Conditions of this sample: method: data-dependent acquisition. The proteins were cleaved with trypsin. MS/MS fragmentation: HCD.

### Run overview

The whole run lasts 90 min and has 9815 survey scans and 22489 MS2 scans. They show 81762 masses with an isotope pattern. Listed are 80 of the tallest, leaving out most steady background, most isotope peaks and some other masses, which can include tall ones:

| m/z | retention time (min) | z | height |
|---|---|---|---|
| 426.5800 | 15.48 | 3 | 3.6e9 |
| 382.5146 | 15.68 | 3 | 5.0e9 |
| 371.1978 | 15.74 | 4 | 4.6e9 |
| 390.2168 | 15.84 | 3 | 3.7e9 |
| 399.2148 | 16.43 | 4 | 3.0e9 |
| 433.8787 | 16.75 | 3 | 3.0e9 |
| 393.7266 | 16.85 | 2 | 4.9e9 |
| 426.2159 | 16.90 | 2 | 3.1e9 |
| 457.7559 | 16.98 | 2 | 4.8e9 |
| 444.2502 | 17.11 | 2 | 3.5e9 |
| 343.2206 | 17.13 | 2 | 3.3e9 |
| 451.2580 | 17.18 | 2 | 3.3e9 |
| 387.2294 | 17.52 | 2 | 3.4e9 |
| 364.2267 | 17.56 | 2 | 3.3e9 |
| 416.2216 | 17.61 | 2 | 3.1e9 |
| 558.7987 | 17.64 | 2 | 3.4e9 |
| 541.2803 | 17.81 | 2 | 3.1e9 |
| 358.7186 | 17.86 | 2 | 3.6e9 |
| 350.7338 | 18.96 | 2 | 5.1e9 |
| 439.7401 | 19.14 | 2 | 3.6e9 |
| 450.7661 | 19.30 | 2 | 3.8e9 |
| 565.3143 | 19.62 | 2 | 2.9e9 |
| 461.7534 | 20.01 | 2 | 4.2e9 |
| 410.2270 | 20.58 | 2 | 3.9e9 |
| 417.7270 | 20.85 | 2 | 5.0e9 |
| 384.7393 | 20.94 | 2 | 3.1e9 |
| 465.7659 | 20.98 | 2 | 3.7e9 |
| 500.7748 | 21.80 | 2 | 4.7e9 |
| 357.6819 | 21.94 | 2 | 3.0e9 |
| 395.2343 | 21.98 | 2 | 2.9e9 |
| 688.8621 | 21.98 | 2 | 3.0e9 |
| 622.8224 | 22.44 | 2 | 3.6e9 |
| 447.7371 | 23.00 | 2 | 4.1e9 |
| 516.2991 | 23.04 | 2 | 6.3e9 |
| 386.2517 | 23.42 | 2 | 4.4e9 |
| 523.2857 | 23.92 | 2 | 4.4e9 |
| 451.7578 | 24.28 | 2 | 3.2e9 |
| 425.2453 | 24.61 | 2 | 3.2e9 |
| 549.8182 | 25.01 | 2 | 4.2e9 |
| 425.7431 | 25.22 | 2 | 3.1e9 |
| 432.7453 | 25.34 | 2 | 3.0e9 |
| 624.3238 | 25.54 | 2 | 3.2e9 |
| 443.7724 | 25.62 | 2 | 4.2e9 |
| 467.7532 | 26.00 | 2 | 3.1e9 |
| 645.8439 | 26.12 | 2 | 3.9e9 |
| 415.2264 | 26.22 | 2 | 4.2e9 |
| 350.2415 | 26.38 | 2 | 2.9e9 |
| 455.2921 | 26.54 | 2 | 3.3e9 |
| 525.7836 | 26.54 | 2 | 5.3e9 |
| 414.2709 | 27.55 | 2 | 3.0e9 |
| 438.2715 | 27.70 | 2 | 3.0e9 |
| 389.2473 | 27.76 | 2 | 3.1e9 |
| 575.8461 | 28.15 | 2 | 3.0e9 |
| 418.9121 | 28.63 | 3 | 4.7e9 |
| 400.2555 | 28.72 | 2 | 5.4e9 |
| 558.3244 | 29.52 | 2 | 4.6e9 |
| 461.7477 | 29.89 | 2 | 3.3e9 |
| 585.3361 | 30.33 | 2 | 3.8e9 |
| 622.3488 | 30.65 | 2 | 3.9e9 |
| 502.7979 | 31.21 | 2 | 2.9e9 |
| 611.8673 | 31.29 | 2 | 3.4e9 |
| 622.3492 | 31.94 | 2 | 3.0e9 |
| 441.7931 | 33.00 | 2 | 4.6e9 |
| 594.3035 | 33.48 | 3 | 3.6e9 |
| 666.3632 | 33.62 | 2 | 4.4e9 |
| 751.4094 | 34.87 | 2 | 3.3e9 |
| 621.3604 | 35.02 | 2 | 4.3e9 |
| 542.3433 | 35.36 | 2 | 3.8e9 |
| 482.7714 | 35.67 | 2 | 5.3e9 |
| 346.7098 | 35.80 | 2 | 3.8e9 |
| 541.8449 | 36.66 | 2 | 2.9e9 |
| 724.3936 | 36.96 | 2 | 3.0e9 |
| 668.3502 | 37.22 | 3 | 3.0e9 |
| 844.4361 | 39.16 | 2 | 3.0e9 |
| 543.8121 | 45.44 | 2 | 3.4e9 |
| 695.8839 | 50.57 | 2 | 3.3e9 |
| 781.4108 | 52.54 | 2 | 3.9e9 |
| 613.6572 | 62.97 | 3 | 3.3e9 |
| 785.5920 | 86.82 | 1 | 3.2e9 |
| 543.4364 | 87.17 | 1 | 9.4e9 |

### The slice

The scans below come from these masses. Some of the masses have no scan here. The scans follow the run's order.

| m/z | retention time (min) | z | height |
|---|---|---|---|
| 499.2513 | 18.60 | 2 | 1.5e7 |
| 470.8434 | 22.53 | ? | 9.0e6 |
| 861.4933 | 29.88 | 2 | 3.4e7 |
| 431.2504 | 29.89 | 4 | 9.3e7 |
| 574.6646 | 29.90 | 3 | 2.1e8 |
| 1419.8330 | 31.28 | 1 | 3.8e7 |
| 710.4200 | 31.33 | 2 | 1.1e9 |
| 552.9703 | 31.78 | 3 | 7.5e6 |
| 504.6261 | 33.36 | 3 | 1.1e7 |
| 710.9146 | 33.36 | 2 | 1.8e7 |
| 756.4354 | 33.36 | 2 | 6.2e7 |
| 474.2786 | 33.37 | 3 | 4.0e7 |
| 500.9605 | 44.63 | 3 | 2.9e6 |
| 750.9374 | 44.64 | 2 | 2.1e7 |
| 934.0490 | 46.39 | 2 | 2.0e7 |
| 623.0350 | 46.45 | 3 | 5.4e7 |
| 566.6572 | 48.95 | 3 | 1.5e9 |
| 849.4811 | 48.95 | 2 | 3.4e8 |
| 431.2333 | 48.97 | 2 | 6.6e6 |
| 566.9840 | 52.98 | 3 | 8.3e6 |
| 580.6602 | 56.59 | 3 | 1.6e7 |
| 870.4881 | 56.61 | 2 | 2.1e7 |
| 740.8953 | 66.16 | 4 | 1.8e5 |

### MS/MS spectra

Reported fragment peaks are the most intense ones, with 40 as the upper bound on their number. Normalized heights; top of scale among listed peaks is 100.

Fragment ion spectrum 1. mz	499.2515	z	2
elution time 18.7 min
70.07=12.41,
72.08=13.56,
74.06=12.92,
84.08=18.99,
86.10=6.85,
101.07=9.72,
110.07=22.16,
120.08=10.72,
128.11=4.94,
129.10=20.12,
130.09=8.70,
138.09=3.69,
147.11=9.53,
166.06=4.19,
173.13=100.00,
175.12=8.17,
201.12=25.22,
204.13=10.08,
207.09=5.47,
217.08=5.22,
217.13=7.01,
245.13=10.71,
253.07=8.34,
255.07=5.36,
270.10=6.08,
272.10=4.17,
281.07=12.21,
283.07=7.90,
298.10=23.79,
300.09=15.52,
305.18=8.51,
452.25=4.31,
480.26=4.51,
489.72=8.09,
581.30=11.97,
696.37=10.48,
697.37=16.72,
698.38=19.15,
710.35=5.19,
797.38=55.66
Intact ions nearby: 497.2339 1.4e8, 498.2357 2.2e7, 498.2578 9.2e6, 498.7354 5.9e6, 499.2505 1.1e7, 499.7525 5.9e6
Match: TVSETTFGR
Est. probability: 99%
Not ruled out: none
Annotated peaks:
* 175.12 = y1
* 480.26 = y4
* 581.30 = y5
* 710.35 = y6
* 797.38 = y7
* 201.12 = b2
* 74.06 = a1
* 173.13 = a2
* 217.08 = internal SE
* 72.08 = imm(V)
* 120.08 = imm(F)

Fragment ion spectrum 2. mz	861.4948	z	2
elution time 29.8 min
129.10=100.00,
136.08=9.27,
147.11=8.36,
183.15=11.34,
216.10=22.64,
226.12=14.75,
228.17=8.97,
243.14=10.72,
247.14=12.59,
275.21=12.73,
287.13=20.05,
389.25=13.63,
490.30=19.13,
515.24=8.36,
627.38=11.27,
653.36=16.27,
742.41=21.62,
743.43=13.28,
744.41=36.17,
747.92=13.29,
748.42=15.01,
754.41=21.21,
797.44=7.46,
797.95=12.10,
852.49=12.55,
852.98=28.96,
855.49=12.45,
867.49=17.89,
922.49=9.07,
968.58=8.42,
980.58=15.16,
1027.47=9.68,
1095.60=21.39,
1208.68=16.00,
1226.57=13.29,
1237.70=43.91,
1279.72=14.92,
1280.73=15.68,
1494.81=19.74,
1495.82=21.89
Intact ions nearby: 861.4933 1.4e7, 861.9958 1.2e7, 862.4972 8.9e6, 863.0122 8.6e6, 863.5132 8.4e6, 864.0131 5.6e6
Match: KVSQALDILTYTNKK
Est. probability: 99%
Not ruled out: none
Annotated peaks:
* 147.11 = y1
* 275.21 = y2
* 389.25 = y3
* 490.30 = y4
* 653.36 = y5
* 754.41 = y6
* 867.49 = y7
* 980.58 = y8
* 1095.60 = y9
* 1208.68 = y10
* 1279.72 = y11
* 1494.81 = y13
* 747.92 = y13++
* 797.44 = y14++
* 228.17 = b2
* 627.38 = b6
* 742.41 = b7
* 855.49 = b8
* 968.58 = b9
* 129.10 = y1-H2O
* 852.49 = prec-H2O++
* 852.98 = prec-NH3++
* 216.10 = internal SQ
* 243.14 = internal NK
* 287.13 = internal SQA
* 136.08 = imm(Y)
* 748.42 = y13++ iso1
* 797.95 = y14++ iso1
* 1280.73 = y11 iso1
* 1495.82 = y13 iso1

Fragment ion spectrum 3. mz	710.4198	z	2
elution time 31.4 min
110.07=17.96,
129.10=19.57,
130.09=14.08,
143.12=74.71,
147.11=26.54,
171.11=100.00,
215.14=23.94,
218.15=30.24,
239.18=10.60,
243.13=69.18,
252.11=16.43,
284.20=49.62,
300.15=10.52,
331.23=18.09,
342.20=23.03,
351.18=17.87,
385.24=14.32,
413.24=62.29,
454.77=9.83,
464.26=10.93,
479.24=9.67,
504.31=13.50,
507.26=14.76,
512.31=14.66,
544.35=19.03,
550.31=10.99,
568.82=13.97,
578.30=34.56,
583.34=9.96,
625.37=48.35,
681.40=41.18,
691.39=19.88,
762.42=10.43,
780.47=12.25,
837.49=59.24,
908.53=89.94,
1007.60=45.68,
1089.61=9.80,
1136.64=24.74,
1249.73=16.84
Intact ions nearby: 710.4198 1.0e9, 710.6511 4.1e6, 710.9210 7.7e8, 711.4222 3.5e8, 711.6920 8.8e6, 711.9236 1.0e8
Match: AVLEVAGVHNVLAK
Est. probability: 99%
Not ruled out: none
Annotated peaks:
* 147.11 = y1
* 218.15 = y2
* 331.23 = y3
* 544.35 = y5
* 681.40 = y6
* 780.47 = y7
* 837.49 = y8
* 908.53 = y9
* 454.77 = y9++
* 1007.60 = y10
* 504.31 = y10++
* 1136.64 = y11
* 568.82 = y11++
* 1249.73 = y12
* 625.37 = y12++
* 171.11 = b2
* 284.20 = b3
* 413.24 = b4
* 512.31 = b5
* 583.34 = b6
* 1089.61 = b11
* 129.10 = y1-H2O
* 130.09 = y1-NH3
* 143.12 = a2
* 385.24 = a4
* 215.14 = internal LE-CO
* 243.13 = internal LE
* 252.11 = internal HN
* 300.15 = internal EVA
* 342.20 = internal VLE
* 351.18 = internal VHN
* 464.26 = internal HNVL
* 110.07 = imm(H)

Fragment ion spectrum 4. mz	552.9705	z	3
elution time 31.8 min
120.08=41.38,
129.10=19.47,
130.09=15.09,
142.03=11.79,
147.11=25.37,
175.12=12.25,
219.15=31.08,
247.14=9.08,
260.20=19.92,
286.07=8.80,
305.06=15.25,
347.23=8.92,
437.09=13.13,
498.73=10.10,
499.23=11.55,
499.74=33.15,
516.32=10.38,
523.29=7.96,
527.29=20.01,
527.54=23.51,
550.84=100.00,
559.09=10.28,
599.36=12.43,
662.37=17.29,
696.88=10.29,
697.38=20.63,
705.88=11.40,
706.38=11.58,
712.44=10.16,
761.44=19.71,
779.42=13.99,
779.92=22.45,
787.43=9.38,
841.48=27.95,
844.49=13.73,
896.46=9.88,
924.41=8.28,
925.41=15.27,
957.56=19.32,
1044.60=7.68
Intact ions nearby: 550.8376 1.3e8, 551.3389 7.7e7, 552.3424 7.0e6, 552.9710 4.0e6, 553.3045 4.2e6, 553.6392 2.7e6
Match: VFQTHSPVIDSISVK
Est. probability: 90%
Not ruled out: none
Annotated peaks:
* 147.11 = y1
* 761.44 = y7
* 957.56 = y9
* 1044.60 = y10
* 705.88 = y13++
* 779.42 = y14++
* 247.14 = b2
* 896.46 = b8
* 129.10 = y1-H2O
* 130.09 = y1-NH3
* 696.88 = y13-H2O++
* 219.15 = a2
* 120.08 = imm(F)
* 706.38 = y13++ iso1
* 779.92 = y14++ iso1

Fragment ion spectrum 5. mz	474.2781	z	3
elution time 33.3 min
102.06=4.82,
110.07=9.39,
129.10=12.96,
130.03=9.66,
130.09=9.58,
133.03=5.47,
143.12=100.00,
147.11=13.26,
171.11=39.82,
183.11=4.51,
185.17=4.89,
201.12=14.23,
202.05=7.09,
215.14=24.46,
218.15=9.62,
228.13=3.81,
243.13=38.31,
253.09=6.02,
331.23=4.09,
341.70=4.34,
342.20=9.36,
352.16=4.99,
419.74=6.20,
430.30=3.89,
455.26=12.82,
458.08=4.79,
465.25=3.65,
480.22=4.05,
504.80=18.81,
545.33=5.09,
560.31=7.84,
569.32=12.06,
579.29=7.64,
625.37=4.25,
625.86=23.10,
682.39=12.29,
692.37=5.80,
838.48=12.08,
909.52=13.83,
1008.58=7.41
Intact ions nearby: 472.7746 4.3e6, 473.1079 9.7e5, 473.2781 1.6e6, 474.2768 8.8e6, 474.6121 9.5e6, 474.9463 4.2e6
Against scan 3, the neutral mass is about 0.99 Da heavier. Shared peaks include scan 3's b2, y1, y2 and y3. Shifted by that mass, divided by the ion's charge: that scan's y5 to 545.33, y6 to 682.39, y8 to 838.48, y9 to 909.52, y9++ to 455.26.
Match: AVLEVAGVHN(deam)VLAK
Est. probability: 98%
Not ruled out: none
Annotated peaks:
* 147.11 = y1
* 218.15 = y2
* 331.23 = y3
* 430.30 = y4
* 545.33 = y5
* 682.39 = y6
* 341.70 = y6++
* 838.48 = y8
* 419.74 = y8++
* 909.52 = y9
* 455.26 = y9++
* 1008.58 = y10
* 504.80 = y10++
* 569.32 = y11++
* 625.86 = y12++
* 171.11 = b2
* 129.10 = y1-H2O
* 130.09 = y1-NH3
* 201.12 = y2-NH3
* 560.31 = y11-H2O++
* 143.12 = a2
* 215.14 = internal LE-CO
* 228.13 = internal VAG
* 243.13 = internal LE
* 253.09 = internal HN(deam)
* 342.20 = internal VLE
* 352.16 = internal VHN(deam)
* 465.25 = internal HN(deam)VL
* 102.06 = imm(E)
* 110.07 = imm(H)

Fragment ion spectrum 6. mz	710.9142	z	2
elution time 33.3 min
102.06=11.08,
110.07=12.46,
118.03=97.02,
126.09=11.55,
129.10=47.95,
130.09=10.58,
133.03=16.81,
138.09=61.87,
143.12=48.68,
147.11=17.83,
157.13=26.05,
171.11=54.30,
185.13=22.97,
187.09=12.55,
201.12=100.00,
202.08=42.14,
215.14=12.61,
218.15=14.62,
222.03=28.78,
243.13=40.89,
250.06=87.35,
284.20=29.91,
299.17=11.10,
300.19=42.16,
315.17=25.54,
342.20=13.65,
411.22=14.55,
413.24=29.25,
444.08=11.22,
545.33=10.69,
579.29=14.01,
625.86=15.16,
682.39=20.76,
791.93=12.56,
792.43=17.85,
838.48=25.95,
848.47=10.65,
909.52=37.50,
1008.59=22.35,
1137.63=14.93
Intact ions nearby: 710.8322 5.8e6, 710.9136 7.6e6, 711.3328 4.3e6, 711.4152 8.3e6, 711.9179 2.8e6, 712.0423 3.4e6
The same neutral mass as scan 5, at another charge and at about the same time. Shared peaks include scan 5's y1, y2, y5, y6, y8, y9, y10 and y12++.
Match: AVLEVAGVHN(deam)VLAK
Est. probability: 95%
Not ruled out: none
Annotated peaks:
* 147.11 = y1
* 218.15 = y2
* 545.33 = y5
* 682.39 = y6
* 838.48 = y8
* 909.52 = y9
* 1008.59 = y10
* 1137.63 = y11
* 625.86 = y12++
* 171.11 = b2
* 284.20 = b3
* 413.24 = b4
* 129.10 = y1-H2O
* 130.09 = y1-NH3
* 201.12 = y2-NH3
* 143.12 = a2
* 157.13 = internal LA-CO
* 185.13 = internal LA
* 215.14 = internal LE-CO
* 243.13 = internal LE
* 342.20 = internal VLE
* 102.06 = imm(E)
* 110.07 = imm(H)

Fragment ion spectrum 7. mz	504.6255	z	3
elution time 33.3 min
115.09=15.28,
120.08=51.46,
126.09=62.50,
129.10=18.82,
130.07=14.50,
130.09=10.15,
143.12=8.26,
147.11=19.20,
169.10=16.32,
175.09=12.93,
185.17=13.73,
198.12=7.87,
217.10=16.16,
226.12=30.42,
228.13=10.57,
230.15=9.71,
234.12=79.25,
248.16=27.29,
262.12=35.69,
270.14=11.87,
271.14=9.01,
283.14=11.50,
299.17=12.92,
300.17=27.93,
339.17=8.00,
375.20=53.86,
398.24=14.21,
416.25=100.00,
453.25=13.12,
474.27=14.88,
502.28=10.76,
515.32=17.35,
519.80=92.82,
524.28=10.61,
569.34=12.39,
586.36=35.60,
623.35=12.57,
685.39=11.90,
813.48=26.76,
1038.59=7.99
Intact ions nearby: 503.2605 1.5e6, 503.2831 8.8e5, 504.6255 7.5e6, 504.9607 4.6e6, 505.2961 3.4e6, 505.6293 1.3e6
Match: NFLVPQGK(ac)AVPATK
Est. probability: 90%
Not ruled out: none
Annotated peaks:
* 147.11 = y1
* 248.16 = y2
* 416.25 = y4
* 515.32 = y5
* 586.36 = y6
* 813.48 = y8
* 1038.59 = y10
* 519.80 = y10++
* 569.34 = y11++
* 262.12 = b2
* 375.20 = b3
* 474.27 = b4
* 129.10 = y1-H2O
* 130.09 = y1-NH3
* 230.15 = y2-H2O
* 398.24 = y4-H2O
* 234.12 = a2
* 169.10 = internal PA
* 198.12 = internal PQ-CO
* 226.12 = internal PQ
* 228.13 = internal GK(ac)
* 270.14 = internal PAT
* 283.14 = internal PQG
* 299.17 = internal GK(ac)A
* 453.25 = internal PQGK(ac)
* 524.28 = internal PQGK(ac)A
* 623.35 = internal PQGK(ac)AV
* 120.08 = imm(F)
* 126.09 = imm(K(ac)-NH3)
* 143.12 = imm(K(ac))

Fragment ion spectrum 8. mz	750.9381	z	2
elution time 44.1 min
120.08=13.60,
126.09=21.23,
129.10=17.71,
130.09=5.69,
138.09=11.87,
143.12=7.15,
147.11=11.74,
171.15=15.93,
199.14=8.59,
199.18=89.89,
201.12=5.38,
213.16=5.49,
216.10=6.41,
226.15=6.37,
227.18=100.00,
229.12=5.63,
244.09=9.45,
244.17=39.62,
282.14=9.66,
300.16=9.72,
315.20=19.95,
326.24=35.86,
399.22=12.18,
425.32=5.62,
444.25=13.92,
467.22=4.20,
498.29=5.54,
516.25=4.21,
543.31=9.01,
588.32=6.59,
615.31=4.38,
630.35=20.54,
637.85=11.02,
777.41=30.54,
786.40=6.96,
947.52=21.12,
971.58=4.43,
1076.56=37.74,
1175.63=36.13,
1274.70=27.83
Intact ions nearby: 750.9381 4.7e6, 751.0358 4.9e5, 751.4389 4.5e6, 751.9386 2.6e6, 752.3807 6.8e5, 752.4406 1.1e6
Match: LIVVEK(ac)FSVEAPK
Est. probability: 90%
Not ruled out: none
Annotated peaks:
* 147.11 = y1
* 244.17 = y2
* 315.20 = y3
* 444.25 = y4
* 543.31 = y5
* 630.35 = y6
* 777.41 = y7
* 947.52 = y8
* 1076.56 = y9
* 1175.63 = y10
* 588.32 = y10++
* 1274.70 = y11
* 637.85 = y11++
* 227.18 = b2
* 326.24 = b3
* 425.32 = b4
* 129.10 = y1-H2O
* 130.09 = y1-NH3
* 226.15 = y2-H2O
* 199.18 = a2
* 171.15 = internal VV-CO
* 199.14 = internal VV
* 201.12 = internal VE-CO
* 213.16 = internal IV
* 229.12 = internal VE
* 282.14 = internal EK(ac)-H2O
* 300.16 = internal EK(ac)
* 399.22 = internal VEK(ac)
* 498.29 = internal VVEK(ac)
* 120.08 = imm(F)
* 126.09 = imm(K(ac)-NH3)
* 143.12 = imm(K(ac))

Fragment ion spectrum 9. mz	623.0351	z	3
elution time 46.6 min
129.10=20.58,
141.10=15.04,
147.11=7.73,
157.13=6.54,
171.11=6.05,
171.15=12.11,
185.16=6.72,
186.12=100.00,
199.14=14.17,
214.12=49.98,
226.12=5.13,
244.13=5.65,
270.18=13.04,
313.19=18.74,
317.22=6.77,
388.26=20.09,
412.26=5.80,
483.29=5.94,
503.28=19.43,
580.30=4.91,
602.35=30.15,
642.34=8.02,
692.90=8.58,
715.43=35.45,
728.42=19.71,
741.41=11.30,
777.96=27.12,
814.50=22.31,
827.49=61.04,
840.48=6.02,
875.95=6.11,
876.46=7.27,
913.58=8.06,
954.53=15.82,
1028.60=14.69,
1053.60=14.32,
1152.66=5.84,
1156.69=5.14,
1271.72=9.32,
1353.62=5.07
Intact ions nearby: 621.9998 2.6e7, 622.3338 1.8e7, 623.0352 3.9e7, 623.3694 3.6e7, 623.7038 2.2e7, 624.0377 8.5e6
Match: (cam)-GVVVAIDKDVVLVDAGLK
Est. probability: 65%
Not ruled out: another sequence or form (35%)
Annotated peaks:
* 147.11 = y1
* 317.22 = y3
* 388.26 = y4
* 503.28 = y5
* 602.35 = y6
* 715.43 = y7
* 814.50 = y8
* 913.58 = y9
* 1028.60 = y10
* 1156.69 = y11
* 1271.72 = y12
* 692.90 = y13++
* 728.42 = y14++
* 777.96 = y15++
* 827.49 = y16++
* 214.12 = b2
* 313.19 = b3
* 412.26 = b4
* 483.29 = b5
* 954.53 = b9
* 1053.60 = b10
* 1152.66 = b11
* 129.10 = y1-H2O
* 186.12 = a2
* 171.11 = internal VA
* 171.15 = internal VV-CO
* 199.14 = internal VV
* 244.13 = internal DK
* 270.18 = internal VVA

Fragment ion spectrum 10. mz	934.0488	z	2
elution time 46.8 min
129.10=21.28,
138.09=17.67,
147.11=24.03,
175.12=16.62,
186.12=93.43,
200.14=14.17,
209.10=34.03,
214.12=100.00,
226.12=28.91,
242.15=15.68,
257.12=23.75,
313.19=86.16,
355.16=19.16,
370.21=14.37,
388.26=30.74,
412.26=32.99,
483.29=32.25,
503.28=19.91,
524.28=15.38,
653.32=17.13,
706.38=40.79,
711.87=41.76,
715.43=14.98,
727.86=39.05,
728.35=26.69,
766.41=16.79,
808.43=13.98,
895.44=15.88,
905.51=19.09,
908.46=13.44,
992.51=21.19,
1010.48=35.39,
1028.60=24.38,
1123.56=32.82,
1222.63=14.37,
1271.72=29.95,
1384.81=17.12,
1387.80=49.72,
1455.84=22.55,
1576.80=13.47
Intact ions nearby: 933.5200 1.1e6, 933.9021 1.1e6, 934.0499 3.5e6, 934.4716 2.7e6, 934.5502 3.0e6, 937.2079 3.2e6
Match: (cam)-GVVVAIDKDVVLVDAGLK
Est. probability: 70%
Not ruled out: another sequence or form (30%)
Annotated peaks:
* 147.11 = y1
* 388.26 = y4
* 503.28 = y5
* 715.43 = y7
* 1028.60 = y10
* 1271.72 = y12
* 1384.81 = y13
* 1455.84 = y14
* 214.12 = b2
* 313.19 = b3
* 412.26 = b4
* 483.29 = b5
* 129.10 = y1-H2O
* 186.12 = a2
* 242.15 = internal AGL

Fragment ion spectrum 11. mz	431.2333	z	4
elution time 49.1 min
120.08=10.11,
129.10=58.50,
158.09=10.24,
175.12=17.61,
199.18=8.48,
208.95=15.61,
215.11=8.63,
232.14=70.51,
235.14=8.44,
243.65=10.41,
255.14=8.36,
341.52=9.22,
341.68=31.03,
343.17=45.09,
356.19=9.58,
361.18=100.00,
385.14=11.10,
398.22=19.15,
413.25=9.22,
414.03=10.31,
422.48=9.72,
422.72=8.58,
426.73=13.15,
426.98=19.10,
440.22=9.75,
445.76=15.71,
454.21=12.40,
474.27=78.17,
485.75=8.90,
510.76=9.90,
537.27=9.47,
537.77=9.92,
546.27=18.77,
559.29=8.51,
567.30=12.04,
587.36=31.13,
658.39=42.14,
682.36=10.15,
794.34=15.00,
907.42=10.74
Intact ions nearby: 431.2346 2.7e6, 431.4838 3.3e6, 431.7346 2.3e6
Match: no reliable match

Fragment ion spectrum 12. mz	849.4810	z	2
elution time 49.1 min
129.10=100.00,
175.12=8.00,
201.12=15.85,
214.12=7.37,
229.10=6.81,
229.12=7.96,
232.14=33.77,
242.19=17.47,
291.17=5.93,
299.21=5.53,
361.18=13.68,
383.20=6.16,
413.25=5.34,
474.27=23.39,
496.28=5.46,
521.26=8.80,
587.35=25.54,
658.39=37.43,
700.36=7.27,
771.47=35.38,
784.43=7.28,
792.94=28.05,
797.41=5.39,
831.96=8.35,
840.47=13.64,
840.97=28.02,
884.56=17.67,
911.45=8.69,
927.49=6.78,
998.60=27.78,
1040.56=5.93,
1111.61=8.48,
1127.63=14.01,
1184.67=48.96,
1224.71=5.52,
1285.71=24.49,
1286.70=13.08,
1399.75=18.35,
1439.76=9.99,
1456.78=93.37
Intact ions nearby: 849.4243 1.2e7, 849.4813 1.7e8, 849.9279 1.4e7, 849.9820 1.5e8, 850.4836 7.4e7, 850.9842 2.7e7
Match: LKGNTGENLLALLEGR
Est. probability: 99%
Not ruled out: none
Annotated peaks:
* 175.12 = y1
* 232.14 = y2
* 361.18 = y3
* 474.27 = y4
* 587.35 = y5
* 658.39 = y6
* 771.47 = y7
* 884.56 = y8
* 998.60 = y9
* 1127.63 = y10
* 1184.67 = y11
* 1285.71 = y12
* 1399.75 = y13
* 1456.78 = y14
* 792.94 = y15++
* 242.19 = b2
* 299.21 = b3
* 413.25 = b4
* 700.36 = b7
* 927.49 = b9
* 1040.56 = b10
* 1111.61 = b11
* 1224.71 = b12
* 1439.76 = y14-NH3
* 784.43 = y15-NH3++
* 840.47 = prec-H2O++
* 840.97 = prec-NH3++

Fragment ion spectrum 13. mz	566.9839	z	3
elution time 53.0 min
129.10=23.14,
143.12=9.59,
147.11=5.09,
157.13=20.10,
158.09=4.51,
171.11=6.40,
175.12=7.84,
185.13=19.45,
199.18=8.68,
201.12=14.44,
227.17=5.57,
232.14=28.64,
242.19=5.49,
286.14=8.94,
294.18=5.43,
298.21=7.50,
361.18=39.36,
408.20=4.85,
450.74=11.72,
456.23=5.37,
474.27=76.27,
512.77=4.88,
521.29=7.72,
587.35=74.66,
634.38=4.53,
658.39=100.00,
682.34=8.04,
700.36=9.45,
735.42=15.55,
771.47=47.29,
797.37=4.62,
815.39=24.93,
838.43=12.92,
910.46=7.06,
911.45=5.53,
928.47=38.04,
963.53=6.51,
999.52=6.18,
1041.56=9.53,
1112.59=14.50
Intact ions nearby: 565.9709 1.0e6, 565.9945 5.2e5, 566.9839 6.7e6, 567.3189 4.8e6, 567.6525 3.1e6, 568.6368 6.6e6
Against scan 12, the neutral mass is about 0.98 Da heavier. Recurring here: that scan's b7, y1, y2, y3, y4, y5, y6 and y7. Moved by the same mass: that scan's b9 to 928.47, b10 to 1041.56, b11 to 1112.59.
Match: LKGNTGEN(deam)LLALLEGR
Est. probability: 90%
Not ruled out: LKGN(deam)TGENLLALLEGR (5%)
Same sequence; the site is what is uncertain.
Annotated peaks (first sequence):
* 175.12 = y1
* 232.14 = y2
* 361.18 = y3
* 474.27 = y4
* 587.35 = y5
* 294.18 = y5++
* 658.39 = y6
* 771.47 = y7
* 242.19 = b2
* 700.36 = b7
* 815.39 = b8
* 408.20 = b8++
* 928.47 = b9
* 1041.56 = b10
* 521.29 = b10++
* 1112.59 = b11
* 158.09 = y1-NH3
* 797.37 = b8-H2O
* 910.46 = b9-H2O
* 911.45 = b9-NH3
* 456.23 = b9-NH3++
* 512.77 = b10-NH3++
* 157.13 = internal LA-CO
* 185.13 = internal LA
* 199.18 = internal LL-CO
* 227.17 = internal LL
* 298.21 = internal LLA

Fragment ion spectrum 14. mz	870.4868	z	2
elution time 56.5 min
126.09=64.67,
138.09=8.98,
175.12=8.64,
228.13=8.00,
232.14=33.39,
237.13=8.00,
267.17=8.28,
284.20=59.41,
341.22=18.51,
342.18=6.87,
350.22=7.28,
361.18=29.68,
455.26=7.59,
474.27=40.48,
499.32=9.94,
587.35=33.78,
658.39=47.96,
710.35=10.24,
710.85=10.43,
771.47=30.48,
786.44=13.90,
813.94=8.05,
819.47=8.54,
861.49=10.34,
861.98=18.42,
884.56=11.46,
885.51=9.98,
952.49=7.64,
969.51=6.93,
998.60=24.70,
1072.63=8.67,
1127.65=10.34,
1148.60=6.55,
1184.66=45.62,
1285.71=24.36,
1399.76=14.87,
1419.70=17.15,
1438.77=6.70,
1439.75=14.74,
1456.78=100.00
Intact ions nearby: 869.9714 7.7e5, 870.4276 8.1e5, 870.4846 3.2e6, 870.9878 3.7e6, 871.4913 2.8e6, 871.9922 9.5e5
Compared with scan 12, the neutral mass is about 42.01 Da heavier. Shared peaks include that scan's y7, y8, y9, y10, y11, y12, y13 and y14. Shifted by that mass, divided by the ion's charge: that scan's b2 to 284.20, b3 to 341.22, b4 to 455.26, y15++ to 813.94.
Match: LK(ac)GNTGENLLALLEGR
Est. probability: 90%
Not ruled out: none
Annotated peaks:
* 175.12 = y1
* 232.14 = y2
* 361.18 = y3
* 474.27 = y4
* 587.35 = y5
* 658.39 = y6
* 771.47 = y7
* 884.56 = y8
* 998.60 = y9
* 1127.65 = y10
* 1184.66 = y11
* 1285.71 = y12
* 1399.76 = y13
* 1456.78 = y14
* 813.94 = y15++
* 284.20 = b2
* 341.22 = b3
* 455.26 = b4
* 1438.77 = y14-H2O
* 1439.75 = y14-NH3
* 267.17 = b2-NH3
* 861.49 = prec-H2O++
* 861.98 = prec-NH3++
* 228.13 = internal K(ac)G
* 342.18 = internal K(ac)GN
* 126.09 = imm(K(ac)-NH3)

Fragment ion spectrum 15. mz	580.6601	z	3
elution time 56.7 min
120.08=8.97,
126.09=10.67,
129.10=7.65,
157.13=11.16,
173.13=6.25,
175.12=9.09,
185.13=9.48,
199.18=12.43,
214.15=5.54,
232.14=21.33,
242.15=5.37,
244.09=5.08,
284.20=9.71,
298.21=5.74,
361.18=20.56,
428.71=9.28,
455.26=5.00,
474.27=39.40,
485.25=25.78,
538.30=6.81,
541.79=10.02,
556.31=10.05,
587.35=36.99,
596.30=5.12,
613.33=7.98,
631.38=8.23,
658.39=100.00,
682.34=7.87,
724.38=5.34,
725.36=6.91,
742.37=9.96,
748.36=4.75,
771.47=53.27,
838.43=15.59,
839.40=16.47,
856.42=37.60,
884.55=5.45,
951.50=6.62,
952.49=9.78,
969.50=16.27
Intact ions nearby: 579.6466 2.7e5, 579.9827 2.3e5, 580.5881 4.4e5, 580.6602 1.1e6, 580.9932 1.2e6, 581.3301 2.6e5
The same neutral mass as scan 14, in a different charge state and at about the same time. A modification may sit on another residue here, which would move the fragments between the two sites. Shared peaks include that scan's y1, y2, y3, y4, y5, y6, y7 and y8.
Match: (ac)-LKGNTGENLLALLEGR
Est. probability: 80%
Not ruled out: LK(ac)GNTGENLLALLEGR (5%); another sequence or form (15%)
Same sequence; the site is what is uncertain.
Annotated peaks (first sequence):
* 175.12 = y1
* 232.14 = y2
* 361.18 = y3
* 474.27 = y4
* 587.35 = y5
* 658.39 = y6
* 771.47 = y7
* 884.55 = y8
* 284.20 = b2
* 455.26 = b4
* 556.31 = b5
* 613.33 = b6
* 742.37 = b7
* 856.42 = b8
* 428.71 = b8++
* 969.50 = b9
* 485.25 = b9++
* 541.79 = b10++
* 538.30 = b5-H2O
* 596.30 = b6-NH3
* 157.13 = internal LA-CO
* 185.13 = internal LA
* 244.09 = internal EN
* 298.21 = internal LLA

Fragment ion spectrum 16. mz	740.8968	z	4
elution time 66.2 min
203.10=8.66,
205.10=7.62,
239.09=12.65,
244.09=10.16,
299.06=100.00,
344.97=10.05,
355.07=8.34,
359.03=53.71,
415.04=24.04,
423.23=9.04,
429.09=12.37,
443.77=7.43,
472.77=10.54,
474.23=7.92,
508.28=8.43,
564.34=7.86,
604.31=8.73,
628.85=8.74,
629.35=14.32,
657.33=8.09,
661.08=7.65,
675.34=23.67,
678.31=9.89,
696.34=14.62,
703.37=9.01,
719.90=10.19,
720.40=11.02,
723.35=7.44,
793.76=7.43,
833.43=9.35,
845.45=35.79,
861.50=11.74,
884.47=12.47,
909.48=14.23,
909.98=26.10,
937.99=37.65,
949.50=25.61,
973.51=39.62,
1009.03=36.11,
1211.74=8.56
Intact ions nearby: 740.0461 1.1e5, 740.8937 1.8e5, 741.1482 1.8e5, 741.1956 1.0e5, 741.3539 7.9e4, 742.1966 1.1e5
Match: FGVSAAAAVAVAAGPVEAAEEKTEFDVILK
Est. probability: 90%
Not ruled out: none
Annotated peaks:
* 909.48 = y16++
* 937.99 = y17++
* 973.51 = y18++
* 1009.03 = y19++
* 205.10 = b2
* 604.31 = b7
* 675.34 = b8
* 845.45 = b10
* 657.33 = b8-H2O
* 909.98 = y16++ iso1

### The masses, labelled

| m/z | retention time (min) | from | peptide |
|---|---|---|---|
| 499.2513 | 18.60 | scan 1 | TVSETTFGR |
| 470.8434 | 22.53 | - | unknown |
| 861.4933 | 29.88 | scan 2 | KVSQALDILTYTNKK |
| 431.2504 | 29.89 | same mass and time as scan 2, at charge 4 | KVSQALDILTYTNKK |
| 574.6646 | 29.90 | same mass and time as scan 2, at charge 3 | KVSQALDILTYTNKK |
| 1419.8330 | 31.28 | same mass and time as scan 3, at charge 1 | AVLEVAGVHNVLAK |
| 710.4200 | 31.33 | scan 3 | AVLEVAGVHNVLAK |
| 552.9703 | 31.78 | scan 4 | VFQTHSPVIDSISVK |
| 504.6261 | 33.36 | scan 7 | NFLVPQGK(ac)AVPATK |
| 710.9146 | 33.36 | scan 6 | AVLEVAGVHN(deam)VLAK |
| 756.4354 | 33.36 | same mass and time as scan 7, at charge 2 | NFLVPQGK(ac)AVPATK |
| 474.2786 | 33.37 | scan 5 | AVLEVAGVHN(deam)VLAK |
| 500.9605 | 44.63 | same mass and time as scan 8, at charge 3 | LIVVEK(ac)FSVEAPK |
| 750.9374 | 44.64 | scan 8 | LIVVEK(ac)FSVEAPK |
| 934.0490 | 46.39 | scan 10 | (cam)-GVVVAIDKDVVLVDAGLK (uncertain) |
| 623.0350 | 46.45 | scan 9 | (cam)-GVVVAIDKDVVLVDAGLK (uncertain) |
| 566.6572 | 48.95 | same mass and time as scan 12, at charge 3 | LKGNTGENLLALLEGR |
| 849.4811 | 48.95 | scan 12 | LKGNTGENLLALLEGR |
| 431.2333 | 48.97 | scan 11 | unknown |
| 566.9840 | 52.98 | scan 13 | LKGNTGEN(deam)LLALLEGR (site uncertain) |
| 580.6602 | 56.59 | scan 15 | (ac)-LKGNTGENLLALLEGR (site uncertain) |
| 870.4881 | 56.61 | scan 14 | LK(ac)GNTGENLLALLEGR |
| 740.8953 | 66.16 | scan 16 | FGVSAAAAVAVAAGPVEAAEEKTEFDVILK |